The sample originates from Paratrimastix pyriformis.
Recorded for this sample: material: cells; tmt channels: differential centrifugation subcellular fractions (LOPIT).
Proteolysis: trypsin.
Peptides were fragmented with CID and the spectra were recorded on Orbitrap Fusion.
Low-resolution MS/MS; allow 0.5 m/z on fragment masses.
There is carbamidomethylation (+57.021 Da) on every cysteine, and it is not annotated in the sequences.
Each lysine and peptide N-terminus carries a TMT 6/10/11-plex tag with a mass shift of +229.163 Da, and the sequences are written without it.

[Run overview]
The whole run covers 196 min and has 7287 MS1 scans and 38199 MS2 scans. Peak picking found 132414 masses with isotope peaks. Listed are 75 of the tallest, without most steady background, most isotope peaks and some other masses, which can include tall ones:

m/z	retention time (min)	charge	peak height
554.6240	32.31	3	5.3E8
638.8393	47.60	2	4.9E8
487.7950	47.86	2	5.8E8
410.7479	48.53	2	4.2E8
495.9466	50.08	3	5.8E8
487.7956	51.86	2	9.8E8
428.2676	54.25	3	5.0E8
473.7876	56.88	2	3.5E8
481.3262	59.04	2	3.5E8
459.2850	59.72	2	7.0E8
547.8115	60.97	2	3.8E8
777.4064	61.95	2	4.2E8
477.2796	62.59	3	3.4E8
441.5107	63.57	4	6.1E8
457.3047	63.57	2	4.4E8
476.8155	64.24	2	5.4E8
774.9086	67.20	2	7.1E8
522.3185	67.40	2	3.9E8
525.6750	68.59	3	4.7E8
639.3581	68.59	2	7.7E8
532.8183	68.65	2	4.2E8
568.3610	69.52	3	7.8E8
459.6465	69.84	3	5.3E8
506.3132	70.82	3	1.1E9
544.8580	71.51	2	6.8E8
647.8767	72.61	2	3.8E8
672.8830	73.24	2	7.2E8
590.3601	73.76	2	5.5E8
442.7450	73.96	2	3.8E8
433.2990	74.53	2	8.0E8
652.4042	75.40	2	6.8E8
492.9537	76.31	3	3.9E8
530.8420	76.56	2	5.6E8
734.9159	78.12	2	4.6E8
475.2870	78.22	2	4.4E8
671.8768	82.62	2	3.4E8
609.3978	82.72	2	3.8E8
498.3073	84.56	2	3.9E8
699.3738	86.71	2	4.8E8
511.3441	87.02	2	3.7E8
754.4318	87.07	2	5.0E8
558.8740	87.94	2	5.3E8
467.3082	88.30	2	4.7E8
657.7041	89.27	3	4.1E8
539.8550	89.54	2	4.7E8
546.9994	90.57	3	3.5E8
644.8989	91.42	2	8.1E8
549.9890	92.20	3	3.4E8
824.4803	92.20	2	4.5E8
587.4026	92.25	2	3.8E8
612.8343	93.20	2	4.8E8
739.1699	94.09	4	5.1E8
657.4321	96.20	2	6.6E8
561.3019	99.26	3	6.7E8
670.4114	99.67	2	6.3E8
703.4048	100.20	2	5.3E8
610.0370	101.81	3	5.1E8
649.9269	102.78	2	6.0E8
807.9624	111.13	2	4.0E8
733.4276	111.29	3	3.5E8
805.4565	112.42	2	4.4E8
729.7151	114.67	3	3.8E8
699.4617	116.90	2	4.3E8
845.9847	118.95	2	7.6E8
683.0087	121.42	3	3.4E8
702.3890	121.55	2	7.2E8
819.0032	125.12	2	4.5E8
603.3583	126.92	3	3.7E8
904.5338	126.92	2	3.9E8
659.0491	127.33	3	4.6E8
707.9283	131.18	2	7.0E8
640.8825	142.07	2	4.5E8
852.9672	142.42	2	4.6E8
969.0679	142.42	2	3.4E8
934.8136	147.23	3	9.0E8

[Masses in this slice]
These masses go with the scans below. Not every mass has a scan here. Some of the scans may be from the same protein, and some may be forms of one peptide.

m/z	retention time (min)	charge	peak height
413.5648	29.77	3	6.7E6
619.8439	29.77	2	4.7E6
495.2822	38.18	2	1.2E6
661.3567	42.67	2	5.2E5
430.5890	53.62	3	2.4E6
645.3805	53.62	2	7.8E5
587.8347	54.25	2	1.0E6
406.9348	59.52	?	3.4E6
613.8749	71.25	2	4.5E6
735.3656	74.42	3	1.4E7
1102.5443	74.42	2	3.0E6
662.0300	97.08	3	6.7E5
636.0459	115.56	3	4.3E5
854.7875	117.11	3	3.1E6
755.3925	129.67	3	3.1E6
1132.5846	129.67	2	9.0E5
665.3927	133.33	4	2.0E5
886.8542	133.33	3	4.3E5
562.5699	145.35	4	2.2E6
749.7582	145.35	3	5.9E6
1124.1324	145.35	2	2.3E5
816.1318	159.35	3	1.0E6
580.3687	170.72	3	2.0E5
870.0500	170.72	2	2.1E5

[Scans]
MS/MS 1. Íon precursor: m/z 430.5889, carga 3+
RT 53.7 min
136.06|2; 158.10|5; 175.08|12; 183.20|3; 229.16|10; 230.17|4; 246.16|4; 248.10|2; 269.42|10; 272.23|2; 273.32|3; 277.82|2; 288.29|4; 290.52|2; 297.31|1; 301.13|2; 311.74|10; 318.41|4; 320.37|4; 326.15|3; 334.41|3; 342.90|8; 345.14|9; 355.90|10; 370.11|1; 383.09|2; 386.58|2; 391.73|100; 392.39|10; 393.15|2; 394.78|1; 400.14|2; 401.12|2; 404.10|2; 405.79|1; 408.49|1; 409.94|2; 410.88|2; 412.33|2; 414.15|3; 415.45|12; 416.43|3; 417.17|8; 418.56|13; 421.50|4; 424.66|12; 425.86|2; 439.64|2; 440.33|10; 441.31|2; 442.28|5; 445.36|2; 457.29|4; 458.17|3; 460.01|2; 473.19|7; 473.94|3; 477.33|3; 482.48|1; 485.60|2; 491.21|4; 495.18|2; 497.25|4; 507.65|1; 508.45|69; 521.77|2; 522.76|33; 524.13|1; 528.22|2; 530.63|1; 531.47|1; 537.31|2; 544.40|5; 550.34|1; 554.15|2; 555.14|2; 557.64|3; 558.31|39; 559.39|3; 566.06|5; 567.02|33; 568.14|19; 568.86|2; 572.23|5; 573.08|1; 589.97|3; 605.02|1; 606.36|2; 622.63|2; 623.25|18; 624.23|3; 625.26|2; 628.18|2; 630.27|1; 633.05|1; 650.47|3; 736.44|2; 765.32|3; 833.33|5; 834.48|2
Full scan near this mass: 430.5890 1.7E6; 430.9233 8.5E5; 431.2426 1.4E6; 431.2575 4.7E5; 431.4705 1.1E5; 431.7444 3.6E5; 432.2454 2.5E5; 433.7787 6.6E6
Fragment matches: {"y_1": 175.08, "y_2": 246.16, "y_3": 345.14, "y_4": 508.45, "y_5": 623.25, "y_7": 833.33, "y_7++": 417.17, "b_2": 457.29, "b_5++": 391.73, "b_6++": 473.19, "b_7++": 522.76, "b_8++": 558.31, "b_2-NH3": 440.33, "b_2++ or y_2-NH3": 229.16, "parent-H2O+++": 424.66, "b_2-NH3 isotope": 441.31, "y_5 isotope": 624.23, "y_7 isotope": 834.48}
Proposed peptide: ARPIDYVAR 0.99

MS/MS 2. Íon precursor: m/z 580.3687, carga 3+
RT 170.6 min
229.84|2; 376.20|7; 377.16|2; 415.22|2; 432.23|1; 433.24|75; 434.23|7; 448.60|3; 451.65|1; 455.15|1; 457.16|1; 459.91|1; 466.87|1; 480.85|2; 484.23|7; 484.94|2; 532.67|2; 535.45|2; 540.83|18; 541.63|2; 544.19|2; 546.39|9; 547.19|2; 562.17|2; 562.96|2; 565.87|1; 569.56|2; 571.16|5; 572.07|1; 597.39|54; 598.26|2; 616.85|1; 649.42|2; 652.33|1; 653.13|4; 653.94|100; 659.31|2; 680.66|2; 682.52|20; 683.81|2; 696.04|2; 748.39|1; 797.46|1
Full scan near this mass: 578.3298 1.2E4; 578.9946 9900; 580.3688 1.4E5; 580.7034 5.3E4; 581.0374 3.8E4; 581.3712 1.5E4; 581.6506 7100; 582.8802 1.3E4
Fragment matches: {"y_1": 376.20, "y_2": 433.24, "y_3": 546.39, "y_4": 659.31, "b_7++": 484.23, "b_8++": 540.83, "b_9++": 597.39, "b_10++": 653.94, "b_11++": 682.52, "y_1 isotope": 377.16, "y_2 isotope": 434.23}
Proposed peptide: MPPELVALILGK 0.90

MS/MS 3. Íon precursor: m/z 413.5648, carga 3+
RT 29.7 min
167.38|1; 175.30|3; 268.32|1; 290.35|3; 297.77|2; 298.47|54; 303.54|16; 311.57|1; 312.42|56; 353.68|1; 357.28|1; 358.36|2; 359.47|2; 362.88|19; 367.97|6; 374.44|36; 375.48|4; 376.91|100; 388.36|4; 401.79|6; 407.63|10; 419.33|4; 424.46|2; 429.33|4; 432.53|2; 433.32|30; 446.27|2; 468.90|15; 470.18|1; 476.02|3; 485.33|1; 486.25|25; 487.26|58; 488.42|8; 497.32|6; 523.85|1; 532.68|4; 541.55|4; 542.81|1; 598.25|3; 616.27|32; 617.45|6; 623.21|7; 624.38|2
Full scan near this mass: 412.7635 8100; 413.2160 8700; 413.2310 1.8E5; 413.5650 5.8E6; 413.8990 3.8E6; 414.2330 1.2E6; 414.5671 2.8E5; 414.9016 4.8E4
Fragment matches: {"y_4": 374.44, "y_5": 487.26, "y_6": 616.27, "b_2": 429.33, "b_3": 486.25, "b_4": 623.21, "b_4++": 312.42, "b_5++": 376.91, "b_6++": 433.32, "b_7++": 468.90, "b_8++": 497.32, "b_9++": 532.68, "parent-H2O+++": 407.63, "y_4 isotope": 375.48, "y_5 isotope": 488.42, "y_6 isotope": 617.45, "b_4 isotope": 624.38}
Proposed peptide: QAGHELAGAR 0.99

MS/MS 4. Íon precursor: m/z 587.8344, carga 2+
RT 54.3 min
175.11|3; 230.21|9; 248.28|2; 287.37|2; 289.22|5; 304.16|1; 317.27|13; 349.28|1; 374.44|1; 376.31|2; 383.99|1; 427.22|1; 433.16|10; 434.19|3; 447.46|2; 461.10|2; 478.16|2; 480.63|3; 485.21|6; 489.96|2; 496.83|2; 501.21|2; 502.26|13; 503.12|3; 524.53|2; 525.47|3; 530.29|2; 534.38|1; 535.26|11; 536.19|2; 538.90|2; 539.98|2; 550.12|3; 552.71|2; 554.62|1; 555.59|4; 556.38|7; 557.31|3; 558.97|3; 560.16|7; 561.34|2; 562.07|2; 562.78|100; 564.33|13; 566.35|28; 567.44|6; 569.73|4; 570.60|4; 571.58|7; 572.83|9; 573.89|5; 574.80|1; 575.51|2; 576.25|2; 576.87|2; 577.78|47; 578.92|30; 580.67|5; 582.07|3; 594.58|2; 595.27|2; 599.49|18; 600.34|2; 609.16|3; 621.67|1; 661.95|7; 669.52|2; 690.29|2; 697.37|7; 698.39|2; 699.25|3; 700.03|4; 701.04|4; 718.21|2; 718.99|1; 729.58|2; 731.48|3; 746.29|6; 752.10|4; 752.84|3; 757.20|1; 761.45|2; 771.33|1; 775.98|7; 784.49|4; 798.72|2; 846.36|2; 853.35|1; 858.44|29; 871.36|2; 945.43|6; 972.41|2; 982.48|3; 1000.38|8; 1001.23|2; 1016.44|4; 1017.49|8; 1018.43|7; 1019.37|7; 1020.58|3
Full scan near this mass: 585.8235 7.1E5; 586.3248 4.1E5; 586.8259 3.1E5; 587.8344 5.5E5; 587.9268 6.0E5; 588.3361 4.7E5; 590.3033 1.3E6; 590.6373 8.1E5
Fragment matches: {"y_1": 175.11, "y_7": 761.45, "y_8": 858.44, "b_1": 317.27, "b_3": 485.21, "b_5": 697.37, "b_6": 784.49, "b_7": 871.36, "b_8": 1000.38, "b_4-H2O": 566.35, "b_8-H2O": 982.48, "a_1": 289.22, "b_4-H2O isotope": 567.44, "b_5 isotope": 698.39, "b_8 isotope": 1001.23}
Proposed peptide: SPAVLSSER 0.99

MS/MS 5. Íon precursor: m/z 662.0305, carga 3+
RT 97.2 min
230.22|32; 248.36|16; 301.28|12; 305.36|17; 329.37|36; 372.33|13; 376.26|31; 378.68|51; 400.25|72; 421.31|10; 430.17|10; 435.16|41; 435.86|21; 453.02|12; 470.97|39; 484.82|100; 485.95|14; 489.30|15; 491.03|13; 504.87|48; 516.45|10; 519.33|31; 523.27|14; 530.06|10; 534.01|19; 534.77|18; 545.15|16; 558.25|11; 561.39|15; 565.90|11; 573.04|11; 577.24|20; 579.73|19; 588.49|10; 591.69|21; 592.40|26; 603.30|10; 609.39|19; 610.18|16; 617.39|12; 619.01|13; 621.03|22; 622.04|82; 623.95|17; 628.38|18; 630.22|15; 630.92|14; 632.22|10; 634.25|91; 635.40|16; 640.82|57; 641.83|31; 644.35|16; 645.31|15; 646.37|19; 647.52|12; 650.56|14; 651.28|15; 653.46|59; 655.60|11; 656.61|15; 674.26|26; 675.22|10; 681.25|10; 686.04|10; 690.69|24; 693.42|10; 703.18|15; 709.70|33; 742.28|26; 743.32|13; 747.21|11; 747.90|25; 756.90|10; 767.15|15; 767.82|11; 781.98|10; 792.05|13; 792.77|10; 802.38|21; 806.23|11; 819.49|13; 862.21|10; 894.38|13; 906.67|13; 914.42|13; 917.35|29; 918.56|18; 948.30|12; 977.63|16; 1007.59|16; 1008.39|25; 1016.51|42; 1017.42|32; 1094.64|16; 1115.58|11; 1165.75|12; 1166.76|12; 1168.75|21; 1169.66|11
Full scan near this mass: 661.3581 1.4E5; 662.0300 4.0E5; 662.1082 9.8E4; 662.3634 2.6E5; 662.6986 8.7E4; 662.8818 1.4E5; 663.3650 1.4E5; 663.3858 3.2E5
Fragment matches: {"y_5": 617.39, "y_6": 674.26, "y_7": 802.38, "y_8": 917.35, "y_9": 1016.51, "y_10": 1115.58, "y_10++": 558.25, "y_13++": 756.90, "y_13+++": 504.87, "b_3": 609.39, "b_4++": 378.68, "b_5++": 435.16, "b_6++": 484.82, "b_8++": 591.69, "y_6 isotope": 675.22, "y_9 isotope": 1017.42}
Proposed peptide: ELHM[+15.9949]LVVDQGTLLDR 0.90

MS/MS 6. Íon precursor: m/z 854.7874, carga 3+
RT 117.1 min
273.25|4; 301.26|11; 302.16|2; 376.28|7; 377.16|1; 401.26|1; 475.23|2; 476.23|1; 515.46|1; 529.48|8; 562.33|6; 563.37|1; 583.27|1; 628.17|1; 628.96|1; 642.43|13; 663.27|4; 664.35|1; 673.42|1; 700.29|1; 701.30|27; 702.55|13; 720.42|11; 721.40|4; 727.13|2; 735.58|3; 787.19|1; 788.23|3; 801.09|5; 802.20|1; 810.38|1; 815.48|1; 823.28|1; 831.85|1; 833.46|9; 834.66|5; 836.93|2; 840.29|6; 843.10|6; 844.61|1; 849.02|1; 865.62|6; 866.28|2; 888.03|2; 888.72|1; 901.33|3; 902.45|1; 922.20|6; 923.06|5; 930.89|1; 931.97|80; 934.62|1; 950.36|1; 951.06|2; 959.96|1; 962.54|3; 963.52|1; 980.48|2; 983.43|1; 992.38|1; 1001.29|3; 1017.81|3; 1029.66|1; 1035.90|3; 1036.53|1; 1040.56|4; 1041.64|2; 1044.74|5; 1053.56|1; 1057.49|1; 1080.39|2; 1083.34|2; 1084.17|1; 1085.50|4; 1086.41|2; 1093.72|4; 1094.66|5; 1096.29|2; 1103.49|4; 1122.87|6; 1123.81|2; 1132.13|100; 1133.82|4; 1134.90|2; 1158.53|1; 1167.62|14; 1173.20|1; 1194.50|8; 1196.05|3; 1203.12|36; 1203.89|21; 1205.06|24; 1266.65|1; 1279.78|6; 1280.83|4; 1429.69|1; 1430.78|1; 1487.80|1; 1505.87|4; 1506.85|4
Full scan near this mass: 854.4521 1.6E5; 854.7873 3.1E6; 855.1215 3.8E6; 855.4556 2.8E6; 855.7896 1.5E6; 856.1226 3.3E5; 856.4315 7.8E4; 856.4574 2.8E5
Fragment matches: {"y_1": 376.28, "y_2": 475.23, "y_3": 562.33, "y_4": 663.27, "y_5": 720.42, "y_6": 833.46, "y_7": 962.54, "y_8": 1093.72, "y_9": 1279.78, "y_11": 1505.87, "y_14++": 931.97, "y_16++": 1017.81, "b_1": 301.26, "b_5": 701.30, "b_6": 788.23, "b_7": 901.33, "b_8++": 529.48, "b_10++": 642.43, "b_11++": 735.58, "b_12++": 801.09, "b_13++": 865.62, "b_17++": 1044.74, "b_8-NH3": 1040.56, "a_1": 273.25, "y_1 isotope": 377.16, "y_3 isotope": 563.37, "y_4 isotope": 664.35, "y_5 isotope": 721.40, "y_6 isotope": 834.66, "b_7 isotope": 902.45, "y_7 isotope": 963.52, "b_8-NH3 isotope": 1041.64, "y_9 isotope": 1280.83, "y_11 isotope": 1506.85}
Proposed peptide: APMGDSIRPEWMELGTSVK 0.99

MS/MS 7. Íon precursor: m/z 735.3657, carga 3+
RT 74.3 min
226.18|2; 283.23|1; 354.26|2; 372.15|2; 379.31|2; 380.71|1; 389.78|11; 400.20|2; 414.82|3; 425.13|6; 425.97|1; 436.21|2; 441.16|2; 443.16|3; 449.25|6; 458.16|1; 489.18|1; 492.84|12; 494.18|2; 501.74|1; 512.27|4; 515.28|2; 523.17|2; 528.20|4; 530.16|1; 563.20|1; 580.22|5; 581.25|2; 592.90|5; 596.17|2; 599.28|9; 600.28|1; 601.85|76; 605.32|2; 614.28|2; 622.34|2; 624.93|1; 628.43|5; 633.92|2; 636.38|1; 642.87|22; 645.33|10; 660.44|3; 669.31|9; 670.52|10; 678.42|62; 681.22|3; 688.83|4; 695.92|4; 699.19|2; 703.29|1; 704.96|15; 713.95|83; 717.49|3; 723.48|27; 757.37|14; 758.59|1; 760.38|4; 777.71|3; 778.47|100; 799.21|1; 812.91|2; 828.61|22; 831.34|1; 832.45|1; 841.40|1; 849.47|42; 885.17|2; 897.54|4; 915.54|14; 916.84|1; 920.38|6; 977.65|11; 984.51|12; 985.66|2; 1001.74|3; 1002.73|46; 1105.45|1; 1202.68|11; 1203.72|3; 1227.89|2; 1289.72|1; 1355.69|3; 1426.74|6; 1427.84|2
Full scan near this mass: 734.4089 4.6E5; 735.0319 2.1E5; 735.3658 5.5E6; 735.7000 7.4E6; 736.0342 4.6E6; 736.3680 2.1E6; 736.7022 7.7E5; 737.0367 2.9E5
Fragment matches: {"y_3": 436.21, "y_4": 523.17, "y_5": 580.22, "y_6": 681.22, "y_7": 778.47, "y_7++": 389.78, "y_8": 849.47, "y_9": 920.38, "y_10": 977.65, "y_12": 1202.68, "y_12++": 601.85, "y_13++": 645.33, "y_14++": 688.83, "b_3": 515.28, "b_4": 628.43, "b_5": 757.37, "b_6": 828.61, "b_7": 915.54, "b_8": 1002.73, "b_11++": 642.87, "b_12": 1355.69, "b_12++": 678.42, "b_13": 1426.74, "b_13++": 713.95, "b_17++": 885.17, "y_7-H2O": 760.38, "y_12-H2O++": 592.90, "b_7-H2O": 897.54, "b_8-H2O": 984.51, "b_11-H2O++": 633.92, "b_12-H2O++": 669.31, "b_13-H2O++": 704.96, "y_5 isotope": 581.25, "b_8-H2O isotope": 985.66, "y_12 isotope": 1203.72, "b_13 isotope": 1427.84}
Proposed peptide: AVDLEASSPQGAAPTGSCTR 0.99

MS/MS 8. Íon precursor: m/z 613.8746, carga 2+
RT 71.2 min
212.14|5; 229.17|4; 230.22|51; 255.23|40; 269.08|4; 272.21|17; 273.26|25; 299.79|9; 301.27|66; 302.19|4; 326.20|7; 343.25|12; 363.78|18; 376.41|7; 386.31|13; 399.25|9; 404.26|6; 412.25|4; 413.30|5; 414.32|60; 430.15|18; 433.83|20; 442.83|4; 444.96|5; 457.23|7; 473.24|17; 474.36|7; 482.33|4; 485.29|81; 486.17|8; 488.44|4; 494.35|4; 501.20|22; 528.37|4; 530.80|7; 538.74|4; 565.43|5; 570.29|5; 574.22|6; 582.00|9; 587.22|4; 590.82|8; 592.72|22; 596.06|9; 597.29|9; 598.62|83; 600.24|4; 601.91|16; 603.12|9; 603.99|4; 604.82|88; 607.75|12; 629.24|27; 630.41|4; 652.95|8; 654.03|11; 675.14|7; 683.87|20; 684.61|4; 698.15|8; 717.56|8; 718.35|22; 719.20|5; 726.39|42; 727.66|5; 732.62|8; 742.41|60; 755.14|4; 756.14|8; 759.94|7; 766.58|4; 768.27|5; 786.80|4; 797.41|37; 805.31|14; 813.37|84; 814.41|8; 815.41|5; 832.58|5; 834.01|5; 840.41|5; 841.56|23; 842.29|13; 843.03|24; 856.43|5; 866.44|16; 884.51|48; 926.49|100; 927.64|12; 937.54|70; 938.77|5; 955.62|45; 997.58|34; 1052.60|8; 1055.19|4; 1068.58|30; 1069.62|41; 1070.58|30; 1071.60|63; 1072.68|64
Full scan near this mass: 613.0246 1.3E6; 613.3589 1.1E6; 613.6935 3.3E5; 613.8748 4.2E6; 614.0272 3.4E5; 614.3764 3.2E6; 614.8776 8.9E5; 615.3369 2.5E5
Fragment matches: {"y_2": 272.21, "y_3": 343.25, "y_4": 430.15, "y_5": 501.20, "y_6": 629.24, "y_7": 742.41, "y_8": 813.37, "y_9": 926.49, "b_1": 301.27, "b_2": 414.32, "b_3": 485.29, "b_4": 598.62, "b_5": 726.39, "b_6": 797.41, "b_7": 884.51, "b_8": 955.62, "b_9": 1052.60, "y_3-NH3": 326.20, "y_4-H2O": 412.25, "b_7-H2O": 866.44, "b_8-H2O": 937.54, "a_1": 273.26, "a_2": 386.31, "a_3": 457.23, "a_4": 570.29, "parent-H2O++": 604.82, "b_3 isotope": 486.17, "y_6 isotope": 630.41, "y_8 isotope": 814.41, "y_9 isotope": 927.64}
Proposed peptide: ALALQASAPR 0.99

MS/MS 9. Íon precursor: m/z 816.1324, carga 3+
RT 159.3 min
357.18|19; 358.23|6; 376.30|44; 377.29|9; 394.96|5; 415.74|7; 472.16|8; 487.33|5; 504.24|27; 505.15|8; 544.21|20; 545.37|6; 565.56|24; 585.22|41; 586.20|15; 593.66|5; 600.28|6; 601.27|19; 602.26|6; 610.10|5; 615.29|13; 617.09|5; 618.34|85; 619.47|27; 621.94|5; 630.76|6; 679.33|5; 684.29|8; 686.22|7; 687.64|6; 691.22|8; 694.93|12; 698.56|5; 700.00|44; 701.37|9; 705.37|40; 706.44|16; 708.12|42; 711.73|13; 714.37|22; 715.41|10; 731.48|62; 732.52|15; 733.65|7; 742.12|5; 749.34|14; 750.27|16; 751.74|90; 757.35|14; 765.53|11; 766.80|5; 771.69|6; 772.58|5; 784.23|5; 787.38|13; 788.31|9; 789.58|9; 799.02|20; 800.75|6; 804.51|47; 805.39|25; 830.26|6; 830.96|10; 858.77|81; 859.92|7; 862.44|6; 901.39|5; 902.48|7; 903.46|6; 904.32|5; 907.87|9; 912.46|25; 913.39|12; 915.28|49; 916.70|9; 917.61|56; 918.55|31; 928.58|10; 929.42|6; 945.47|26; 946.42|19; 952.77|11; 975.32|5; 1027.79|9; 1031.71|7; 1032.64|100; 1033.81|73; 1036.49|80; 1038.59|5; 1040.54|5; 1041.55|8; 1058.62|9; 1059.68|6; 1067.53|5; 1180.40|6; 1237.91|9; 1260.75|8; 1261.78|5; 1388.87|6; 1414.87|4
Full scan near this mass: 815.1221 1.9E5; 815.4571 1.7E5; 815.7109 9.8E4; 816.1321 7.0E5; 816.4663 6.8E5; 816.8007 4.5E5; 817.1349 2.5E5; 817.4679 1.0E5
Fragment matches: {"y_1": 376.30, "y_2": 504.24, "y_3": 618.34, "y_4": 731.48, "y_5++": 415.74, "y_6": 945.47, "y_7": 1058.62, "y_10": 1414.87, "y_10++": 708.12, "y_11++": 765.53, "b_4": 705.37, "b_5": 804.51, "b_6": 917.61, "b_7": 1032.64, "b_8++": 565.56, "b_9": 1260.75, "b_10": 1388.87, "b_10++": 694.93, "b_11++": 751.74, "b_13++": 858.77, "b_14++": 915.28, "b_16++": 1036.49, "y_2-NH3": 487.33, "y_4-NH3": 714.37, "b_5-NH3": 787.38, "y_2 isotope": 505.15, "y_3 isotope": 619.47, "b_4 isotope": 706.44, "y_4-NH3 isotope": 715.41, "y_4 isotope": 732.52, "b_5 isotope": 805.39, "b_6 isotope": 918.55, "y_6 isotope": 946.42, "b_7 isotope": 1033.81, "y_7 isotope": 1059.68, "b_9 isotope": 1261.78}
Proposed peptide: FNTIVLDPMQLDVLNQK 0.99

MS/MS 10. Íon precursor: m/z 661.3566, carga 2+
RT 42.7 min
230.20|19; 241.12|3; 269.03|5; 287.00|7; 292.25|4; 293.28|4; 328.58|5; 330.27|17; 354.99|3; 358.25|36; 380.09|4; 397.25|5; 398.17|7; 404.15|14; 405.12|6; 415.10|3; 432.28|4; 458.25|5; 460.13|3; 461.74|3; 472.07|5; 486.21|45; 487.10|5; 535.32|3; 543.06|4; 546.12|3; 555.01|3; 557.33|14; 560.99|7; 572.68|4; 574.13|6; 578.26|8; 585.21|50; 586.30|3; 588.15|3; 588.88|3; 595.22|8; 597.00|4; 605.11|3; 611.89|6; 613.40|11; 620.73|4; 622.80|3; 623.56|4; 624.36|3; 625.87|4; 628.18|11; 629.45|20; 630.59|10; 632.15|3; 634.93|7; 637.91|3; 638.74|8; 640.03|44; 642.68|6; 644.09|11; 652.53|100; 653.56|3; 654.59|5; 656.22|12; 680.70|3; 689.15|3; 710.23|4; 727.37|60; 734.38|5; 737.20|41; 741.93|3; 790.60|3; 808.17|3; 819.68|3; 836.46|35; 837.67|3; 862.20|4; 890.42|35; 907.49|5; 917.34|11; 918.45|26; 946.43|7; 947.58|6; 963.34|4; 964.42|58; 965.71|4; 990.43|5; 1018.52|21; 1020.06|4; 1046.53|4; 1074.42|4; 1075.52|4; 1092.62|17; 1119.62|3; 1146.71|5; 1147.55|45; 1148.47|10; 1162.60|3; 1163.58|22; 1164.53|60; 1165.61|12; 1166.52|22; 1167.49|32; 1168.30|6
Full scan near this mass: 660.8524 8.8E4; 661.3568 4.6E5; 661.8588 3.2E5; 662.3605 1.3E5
Fragment matches: {"y_3": 432.28, "y_4": 595.22, "y_6": 737.20, "y_7": 836.46, "y_8": 964.42, "b_1": 358.25, "b_2": 486.21, "b_3": 585.21, "b_4": 656.22, "b_5": 727.37, "b_6": 890.42, "b_7": 1018.52, "b_8": 1147.55, "y_3-NH3": 415.10, "y_4-NH3": 578.26, "y_8-H2O": 946.43, "a_1": 330.27, "a_2": 458.25, "a_3": 557.33, "parent-H2O++": 652.53, "b_2 isotope": 487.10, "b_3 isotope": 586.30, "b_8 isotope": 1148.47}
Proposed peptide: QQVAAYQER 0.99

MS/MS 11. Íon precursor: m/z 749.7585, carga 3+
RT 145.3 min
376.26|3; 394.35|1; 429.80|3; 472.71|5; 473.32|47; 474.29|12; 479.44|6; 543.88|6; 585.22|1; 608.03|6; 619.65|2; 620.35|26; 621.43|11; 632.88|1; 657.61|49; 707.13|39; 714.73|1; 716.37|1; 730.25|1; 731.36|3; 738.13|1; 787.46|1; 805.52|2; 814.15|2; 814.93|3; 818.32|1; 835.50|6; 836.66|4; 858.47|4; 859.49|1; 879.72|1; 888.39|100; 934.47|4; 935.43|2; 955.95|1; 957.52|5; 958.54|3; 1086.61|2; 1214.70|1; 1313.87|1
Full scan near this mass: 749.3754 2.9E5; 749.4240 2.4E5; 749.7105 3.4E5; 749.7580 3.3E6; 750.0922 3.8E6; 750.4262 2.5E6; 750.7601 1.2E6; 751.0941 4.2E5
Fragment matches: {"y_1": 376.26, "y_2": 473.32, "y_3": 620.35, "y_5": 835.50, "y_6": 934.47, "b_5": 716.37, "b_6": 787.46, "b_7": 858.47, "b_7++": 429.80, "b_8": 957.52, "b_8++": 479.44, "b_9": 1086.61, "b_9++": 543.88, "b_10": 1214.70, "b_10++": 608.03, "b_11++": 657.61, "b_12++": 707.13, "b_14++": 814.93, "b_15++": 888.39, "y_2 isotope": 474.29, "y_3 isotope": 621.43, "y_5 isotope": 836.66, "b_7 isotope": 859.49, "y_6 isotope": 935.43, "b_8 isotope": 958.54}
Proposed peptide: VAANMAAVEQVVSQFPK 0.99

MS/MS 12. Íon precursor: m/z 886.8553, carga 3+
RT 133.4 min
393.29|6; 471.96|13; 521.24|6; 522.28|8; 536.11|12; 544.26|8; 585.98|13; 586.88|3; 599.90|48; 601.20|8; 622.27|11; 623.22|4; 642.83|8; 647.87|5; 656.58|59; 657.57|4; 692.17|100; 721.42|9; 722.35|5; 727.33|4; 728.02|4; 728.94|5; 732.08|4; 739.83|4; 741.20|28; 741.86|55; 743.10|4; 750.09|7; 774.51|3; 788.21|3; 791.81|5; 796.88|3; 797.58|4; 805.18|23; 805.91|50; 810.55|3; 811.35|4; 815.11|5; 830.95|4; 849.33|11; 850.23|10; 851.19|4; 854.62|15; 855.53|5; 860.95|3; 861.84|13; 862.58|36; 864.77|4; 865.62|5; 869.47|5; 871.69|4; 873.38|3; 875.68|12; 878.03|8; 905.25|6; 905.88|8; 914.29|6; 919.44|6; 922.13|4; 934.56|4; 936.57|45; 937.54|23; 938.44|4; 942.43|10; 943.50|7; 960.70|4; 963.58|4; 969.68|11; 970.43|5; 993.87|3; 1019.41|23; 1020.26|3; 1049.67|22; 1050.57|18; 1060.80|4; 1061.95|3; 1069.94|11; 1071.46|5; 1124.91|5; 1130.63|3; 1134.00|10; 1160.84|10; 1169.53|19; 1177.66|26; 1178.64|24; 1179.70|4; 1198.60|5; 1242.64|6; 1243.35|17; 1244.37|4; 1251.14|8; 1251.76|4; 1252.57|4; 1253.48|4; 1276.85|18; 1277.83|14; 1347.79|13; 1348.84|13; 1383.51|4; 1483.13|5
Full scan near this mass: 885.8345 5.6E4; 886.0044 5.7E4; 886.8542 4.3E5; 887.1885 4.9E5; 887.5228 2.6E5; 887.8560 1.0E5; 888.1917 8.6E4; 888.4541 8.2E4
Fragment matches: {"y_3": 393.29, "y_5": 622.27, "y_6": 721.42, "y_8": 936.57, "y_9": 1049.67, "y_10": 1177.66, "y_11": 1276.85, "y_12": 1347.79, "b_4++": 471.96, "b_5++": 536.11, "b_6++": 599.90, "b_7++": 656.58, "b_8++": 692.17, "b_9++": 741.86, "b_10++": 805.91, "b_12++": 905.88, "b_13++": 969.68, "b_14++": 1019.41, "b_15++": 1069.94, "b_16++": 1134.00, "b_17++": 1169.53, "b_3-NH3": 797.58, "y_5 isotope": 623.22, "y_6 isotope": 722.35, "y_8 isotope": 937.54, "y_9 isotope": 1050.57, "y_11 isotope": 1277.83, "y_12 isotope": 1348.84}
Proposed peptide: KNLQQQLAVQLSQVTQAFR 0.99

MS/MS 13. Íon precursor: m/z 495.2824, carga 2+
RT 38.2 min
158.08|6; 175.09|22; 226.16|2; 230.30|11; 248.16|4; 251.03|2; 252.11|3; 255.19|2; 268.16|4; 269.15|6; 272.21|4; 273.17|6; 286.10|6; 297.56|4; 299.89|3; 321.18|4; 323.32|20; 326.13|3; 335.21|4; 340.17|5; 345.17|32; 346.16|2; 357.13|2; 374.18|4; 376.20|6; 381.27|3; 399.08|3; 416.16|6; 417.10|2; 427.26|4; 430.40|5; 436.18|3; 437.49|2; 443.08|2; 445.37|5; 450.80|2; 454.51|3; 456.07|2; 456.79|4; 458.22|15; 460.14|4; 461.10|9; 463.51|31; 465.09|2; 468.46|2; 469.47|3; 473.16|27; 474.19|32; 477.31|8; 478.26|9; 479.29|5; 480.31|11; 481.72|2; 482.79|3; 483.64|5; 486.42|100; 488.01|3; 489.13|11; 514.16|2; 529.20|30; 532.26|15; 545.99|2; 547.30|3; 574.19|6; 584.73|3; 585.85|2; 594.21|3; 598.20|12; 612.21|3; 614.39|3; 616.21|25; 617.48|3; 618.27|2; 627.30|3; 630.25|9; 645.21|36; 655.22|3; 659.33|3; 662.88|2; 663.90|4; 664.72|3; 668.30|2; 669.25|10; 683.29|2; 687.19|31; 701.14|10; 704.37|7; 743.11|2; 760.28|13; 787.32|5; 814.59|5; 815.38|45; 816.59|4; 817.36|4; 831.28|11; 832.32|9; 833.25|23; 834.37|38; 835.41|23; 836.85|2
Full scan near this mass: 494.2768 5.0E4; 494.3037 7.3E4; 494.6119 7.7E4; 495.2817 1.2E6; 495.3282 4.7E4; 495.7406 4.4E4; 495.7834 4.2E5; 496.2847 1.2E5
Fragment matches: {"y_1": 175.09, "y_3": 374.18, "y_4": 461.10, "y_5": 532.26, "y_6": 645.21, "y_6++": 323.32, "b_1": 345.17, "b_2": 458.22, "b_3": 529.20, "b_4": 616.21, "b_5": 687.19, "b_6": 815.38, "y_1-NH3": 158.08, "y_2-NH3": 286.10, "y_3-NH3": 357.13, "y_6-H2O": 627.30, "b_4-H2O": 598.20, "b_5-H2O": 669.25, "parent-H2O++": 486.42}
Proposed peptide: DIASAQR 0.95

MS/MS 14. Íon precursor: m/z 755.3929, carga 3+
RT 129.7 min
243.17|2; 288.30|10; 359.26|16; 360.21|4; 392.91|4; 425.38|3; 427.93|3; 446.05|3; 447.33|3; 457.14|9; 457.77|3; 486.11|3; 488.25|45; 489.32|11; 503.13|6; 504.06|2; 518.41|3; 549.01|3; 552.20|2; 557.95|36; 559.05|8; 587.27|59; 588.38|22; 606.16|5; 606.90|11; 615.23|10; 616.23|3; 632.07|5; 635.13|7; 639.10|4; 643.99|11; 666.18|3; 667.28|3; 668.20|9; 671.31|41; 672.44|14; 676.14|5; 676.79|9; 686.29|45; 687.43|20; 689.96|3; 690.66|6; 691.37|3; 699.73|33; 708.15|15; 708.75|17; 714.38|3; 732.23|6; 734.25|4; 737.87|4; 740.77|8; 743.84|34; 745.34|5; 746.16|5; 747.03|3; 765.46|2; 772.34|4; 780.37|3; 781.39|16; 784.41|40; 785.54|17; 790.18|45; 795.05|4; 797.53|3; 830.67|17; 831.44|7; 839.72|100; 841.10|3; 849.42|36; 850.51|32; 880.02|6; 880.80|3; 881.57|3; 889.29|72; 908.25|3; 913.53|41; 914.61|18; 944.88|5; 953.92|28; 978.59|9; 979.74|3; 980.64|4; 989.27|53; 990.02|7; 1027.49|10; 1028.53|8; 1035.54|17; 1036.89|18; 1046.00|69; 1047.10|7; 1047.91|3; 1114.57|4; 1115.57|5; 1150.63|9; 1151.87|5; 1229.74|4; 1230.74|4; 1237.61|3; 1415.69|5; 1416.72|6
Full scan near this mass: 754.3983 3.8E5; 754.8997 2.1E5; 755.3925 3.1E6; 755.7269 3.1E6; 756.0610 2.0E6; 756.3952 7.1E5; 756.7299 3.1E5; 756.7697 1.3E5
Fragment matches: {"y_2": 288.30, "y_3": 359.26, "y_4": 488.25, "y_5": 587.27, "y_6": 686.29, "y_7": 849.42, "y_8": 978.59, "y_9": 1035.54, "y_9++": 518.41, "y_10": 1150.63, "y_11": 1237.61, "y_12++": 676.79, "y_13++": 740.77, "y_14++": 797.53, "b_4": 671.31, "b_5": 784.41, "b_6": 913.53, "b_7": 1027.49, "b_8": 1114.57, "b_8++": 557.95, "b_9++": 615.23, "b_10++": 643.99, "b_11": 1415.69, "b_11++": 708.75, "b_12++": 790.18, "b_13++": 839.72, "b_14++": 889.29, "b_15++": 953.92, "b_16++": 989.27, "b_17++": 1046.00, "y_3 isotope": 360.21, "y_4 isotope": 489.32, "y_5 isotope": 588.38, "b_4 isotope": 672.44, "y_6 isotope": 687.43, "b_5 isotope": 785.54, "b_6 isotope": 914.61, "y_8 isotope": 979.74, "b_7 isotope": 1028.53}
Proposed peptide: VNDILENSDGEYVVEAIR 0.99

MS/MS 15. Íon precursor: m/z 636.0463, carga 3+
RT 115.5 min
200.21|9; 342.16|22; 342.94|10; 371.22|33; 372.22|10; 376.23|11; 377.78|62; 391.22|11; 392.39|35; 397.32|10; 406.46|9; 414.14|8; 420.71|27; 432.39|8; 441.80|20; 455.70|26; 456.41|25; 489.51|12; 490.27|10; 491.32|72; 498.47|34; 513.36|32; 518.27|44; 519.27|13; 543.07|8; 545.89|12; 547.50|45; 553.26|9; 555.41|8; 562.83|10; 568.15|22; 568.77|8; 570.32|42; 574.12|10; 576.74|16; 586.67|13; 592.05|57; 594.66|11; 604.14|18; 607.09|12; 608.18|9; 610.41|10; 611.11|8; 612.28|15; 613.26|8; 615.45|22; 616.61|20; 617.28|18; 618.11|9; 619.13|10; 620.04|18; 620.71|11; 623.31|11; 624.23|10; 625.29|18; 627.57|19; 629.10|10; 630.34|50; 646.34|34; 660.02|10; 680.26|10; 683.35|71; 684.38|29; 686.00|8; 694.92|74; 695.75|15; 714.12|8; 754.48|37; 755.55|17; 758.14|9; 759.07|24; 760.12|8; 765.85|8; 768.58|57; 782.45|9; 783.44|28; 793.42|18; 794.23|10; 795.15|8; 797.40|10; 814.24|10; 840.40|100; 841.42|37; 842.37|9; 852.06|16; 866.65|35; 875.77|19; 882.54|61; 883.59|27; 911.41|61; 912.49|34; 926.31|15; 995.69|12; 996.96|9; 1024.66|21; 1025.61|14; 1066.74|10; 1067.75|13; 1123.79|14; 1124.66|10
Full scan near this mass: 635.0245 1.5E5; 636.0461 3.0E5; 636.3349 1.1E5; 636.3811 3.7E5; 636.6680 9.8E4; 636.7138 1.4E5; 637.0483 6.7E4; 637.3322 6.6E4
Fragment matches: {"y_3": 371.22, "y_4": 518.27, "y_5": 646.34, "y_6": 783.44, "y_6++": 392.39, "y_7": 840.40, "y_8": 911.41, "y_8++": 456.41, "y_10++": 576.74, "y_11++": 612.28, "y_15++": 782.45, "b_2": 414.14, "b_3": 513.36, "b_4": 570.32, "b_5": 683.35, "b_6": 754.48, "b_7": 882.54, "b_8": 995.69, "b_8++": 498.47, "b_9": 1066.74, "b_12++": 694.92, "b_13++": 768.58, "b_15++": 866.65, "y_10-NH3++": 568.77, "parent-H2O+++": 630.34, "y_3 isotope": 372.22, "y_4 isotope": 519.27, "b_5 isotope": 684.38, "b_6 isotope": 755.55, "y_7 isotope": 841.42, "b_7 isotope": 883.59, "y_8 isotope": 912.49}
Proposed peptide: LAVGLAQLAGHQFPVR 0.99

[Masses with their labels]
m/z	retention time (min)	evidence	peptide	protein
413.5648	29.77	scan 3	QAGHELAGAR	Threonine synthase (A0ABQ8UNS8)
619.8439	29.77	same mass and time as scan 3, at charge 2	QAGHELAGAR	Threonine synthase (A0ABQ8UNS8)
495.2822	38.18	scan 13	DIASAQR	Threonine synthase (A0ABQ8UNS8)
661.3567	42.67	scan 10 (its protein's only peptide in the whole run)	QQVAAYQER	Uncharacterized protein (A0ABQ8U913) (rests on one peptide)
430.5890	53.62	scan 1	ARPIDYVAR	Splicing factor Cactin (A0ABQ8UEU6)
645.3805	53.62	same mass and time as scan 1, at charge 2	ARPIDYVAR	Splicing factor Cactin (A0ABQ8UEU6)
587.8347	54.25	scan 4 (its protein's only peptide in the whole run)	SPAVLSSER	MYND finger family protein (A0ABQ8UJ08) (rests on one peptide)
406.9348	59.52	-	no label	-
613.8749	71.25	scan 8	ALALQASAPR	Splicing factor Cactin (A0ABQ8UEU6)
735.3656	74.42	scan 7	AVDLEASSPQGAAPTGSCTR	Threonine synthase (A0ABQ8UNS8)
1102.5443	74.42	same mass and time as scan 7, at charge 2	AVDLEASSPQGAAPTGSCTR	Threonine synthase (A0ABQ8UNS8)
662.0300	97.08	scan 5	ELHM[+15.9949]LVVDQGTLLDR	Syntaxin 16 (A0ABQ8UCJ2)
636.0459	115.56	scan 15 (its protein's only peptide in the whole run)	LAVGLAQLAGHQFPVR	Peptidase M20 (A0ABQ8U6D6) (rests on one peptide)
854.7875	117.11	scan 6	APMGDSIRPEWMELGTSVK	Syntaxin 16 (A0ABQ8UCJ2)
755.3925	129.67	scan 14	VNDILENSDGEYVVEAIR	Syntaxin 16 (A0ABQ8UCJ2)
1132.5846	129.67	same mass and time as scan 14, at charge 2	VNDILENSDGEYVVEAIR	Syntaxin 16 (A0ABQ8UCJ2)
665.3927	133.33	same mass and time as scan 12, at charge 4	KNLQQQLAVQLSQVTQAFR	Syntaxin 16 (A0ABQ8UCJ2)
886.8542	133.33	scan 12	KNLQQQLAVQLSQVTQAFR	Syntaxin 16 (A0ABQ8UCJ2)
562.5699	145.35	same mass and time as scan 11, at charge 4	VAANMAAVEQVVSQFPK	Threonine synthase (A0ABQ8UNS8)
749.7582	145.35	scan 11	VAANMAAVEQVVSQFPK	Threonine synthase (A0ABQ8UNS8)
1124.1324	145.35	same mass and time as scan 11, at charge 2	VAANMAAVEQVVSQFPK	Threonine synthase (A0ABQ8UNS8)
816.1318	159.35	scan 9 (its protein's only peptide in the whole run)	FNTIVLDPMQLDVLNQK	Ap4A phosphorylase II (A0ABQ8URV1) (rests on one peptide)
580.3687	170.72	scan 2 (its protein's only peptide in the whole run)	MPPELVALILGK	F-box domain-containing protein (A0ABQ8UN21) (rests on one peptide)
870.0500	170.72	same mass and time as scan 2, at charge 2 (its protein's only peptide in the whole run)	MPPELVALILGK	F-box domain-containing protein (A0ABQ8UN21) (rests on one peptide)

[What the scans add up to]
- Scans 1 and 8: 2 peptides of Splicing factor Cactin (PAPYR_9748, A0ABQ8UEU6). These scans cover residues 161-169 and 460-469 of its 633 residues.
- Scans 3, 7, 11 and 13: 4 peptides of Threonine synthase (PAPYR_2661, A0ABQ8UNS8). These scans cover residues 232-241 and 399-442 of its 444 residues.
- Scans 5, 6, 12 and 14: 4 peptides of Syntaxin 16 (PAPYR_8240, A0ABQ8UCJ2). These scans cover residues 55-72, 340-358, 429-447 and 538-552 of its 611 residues.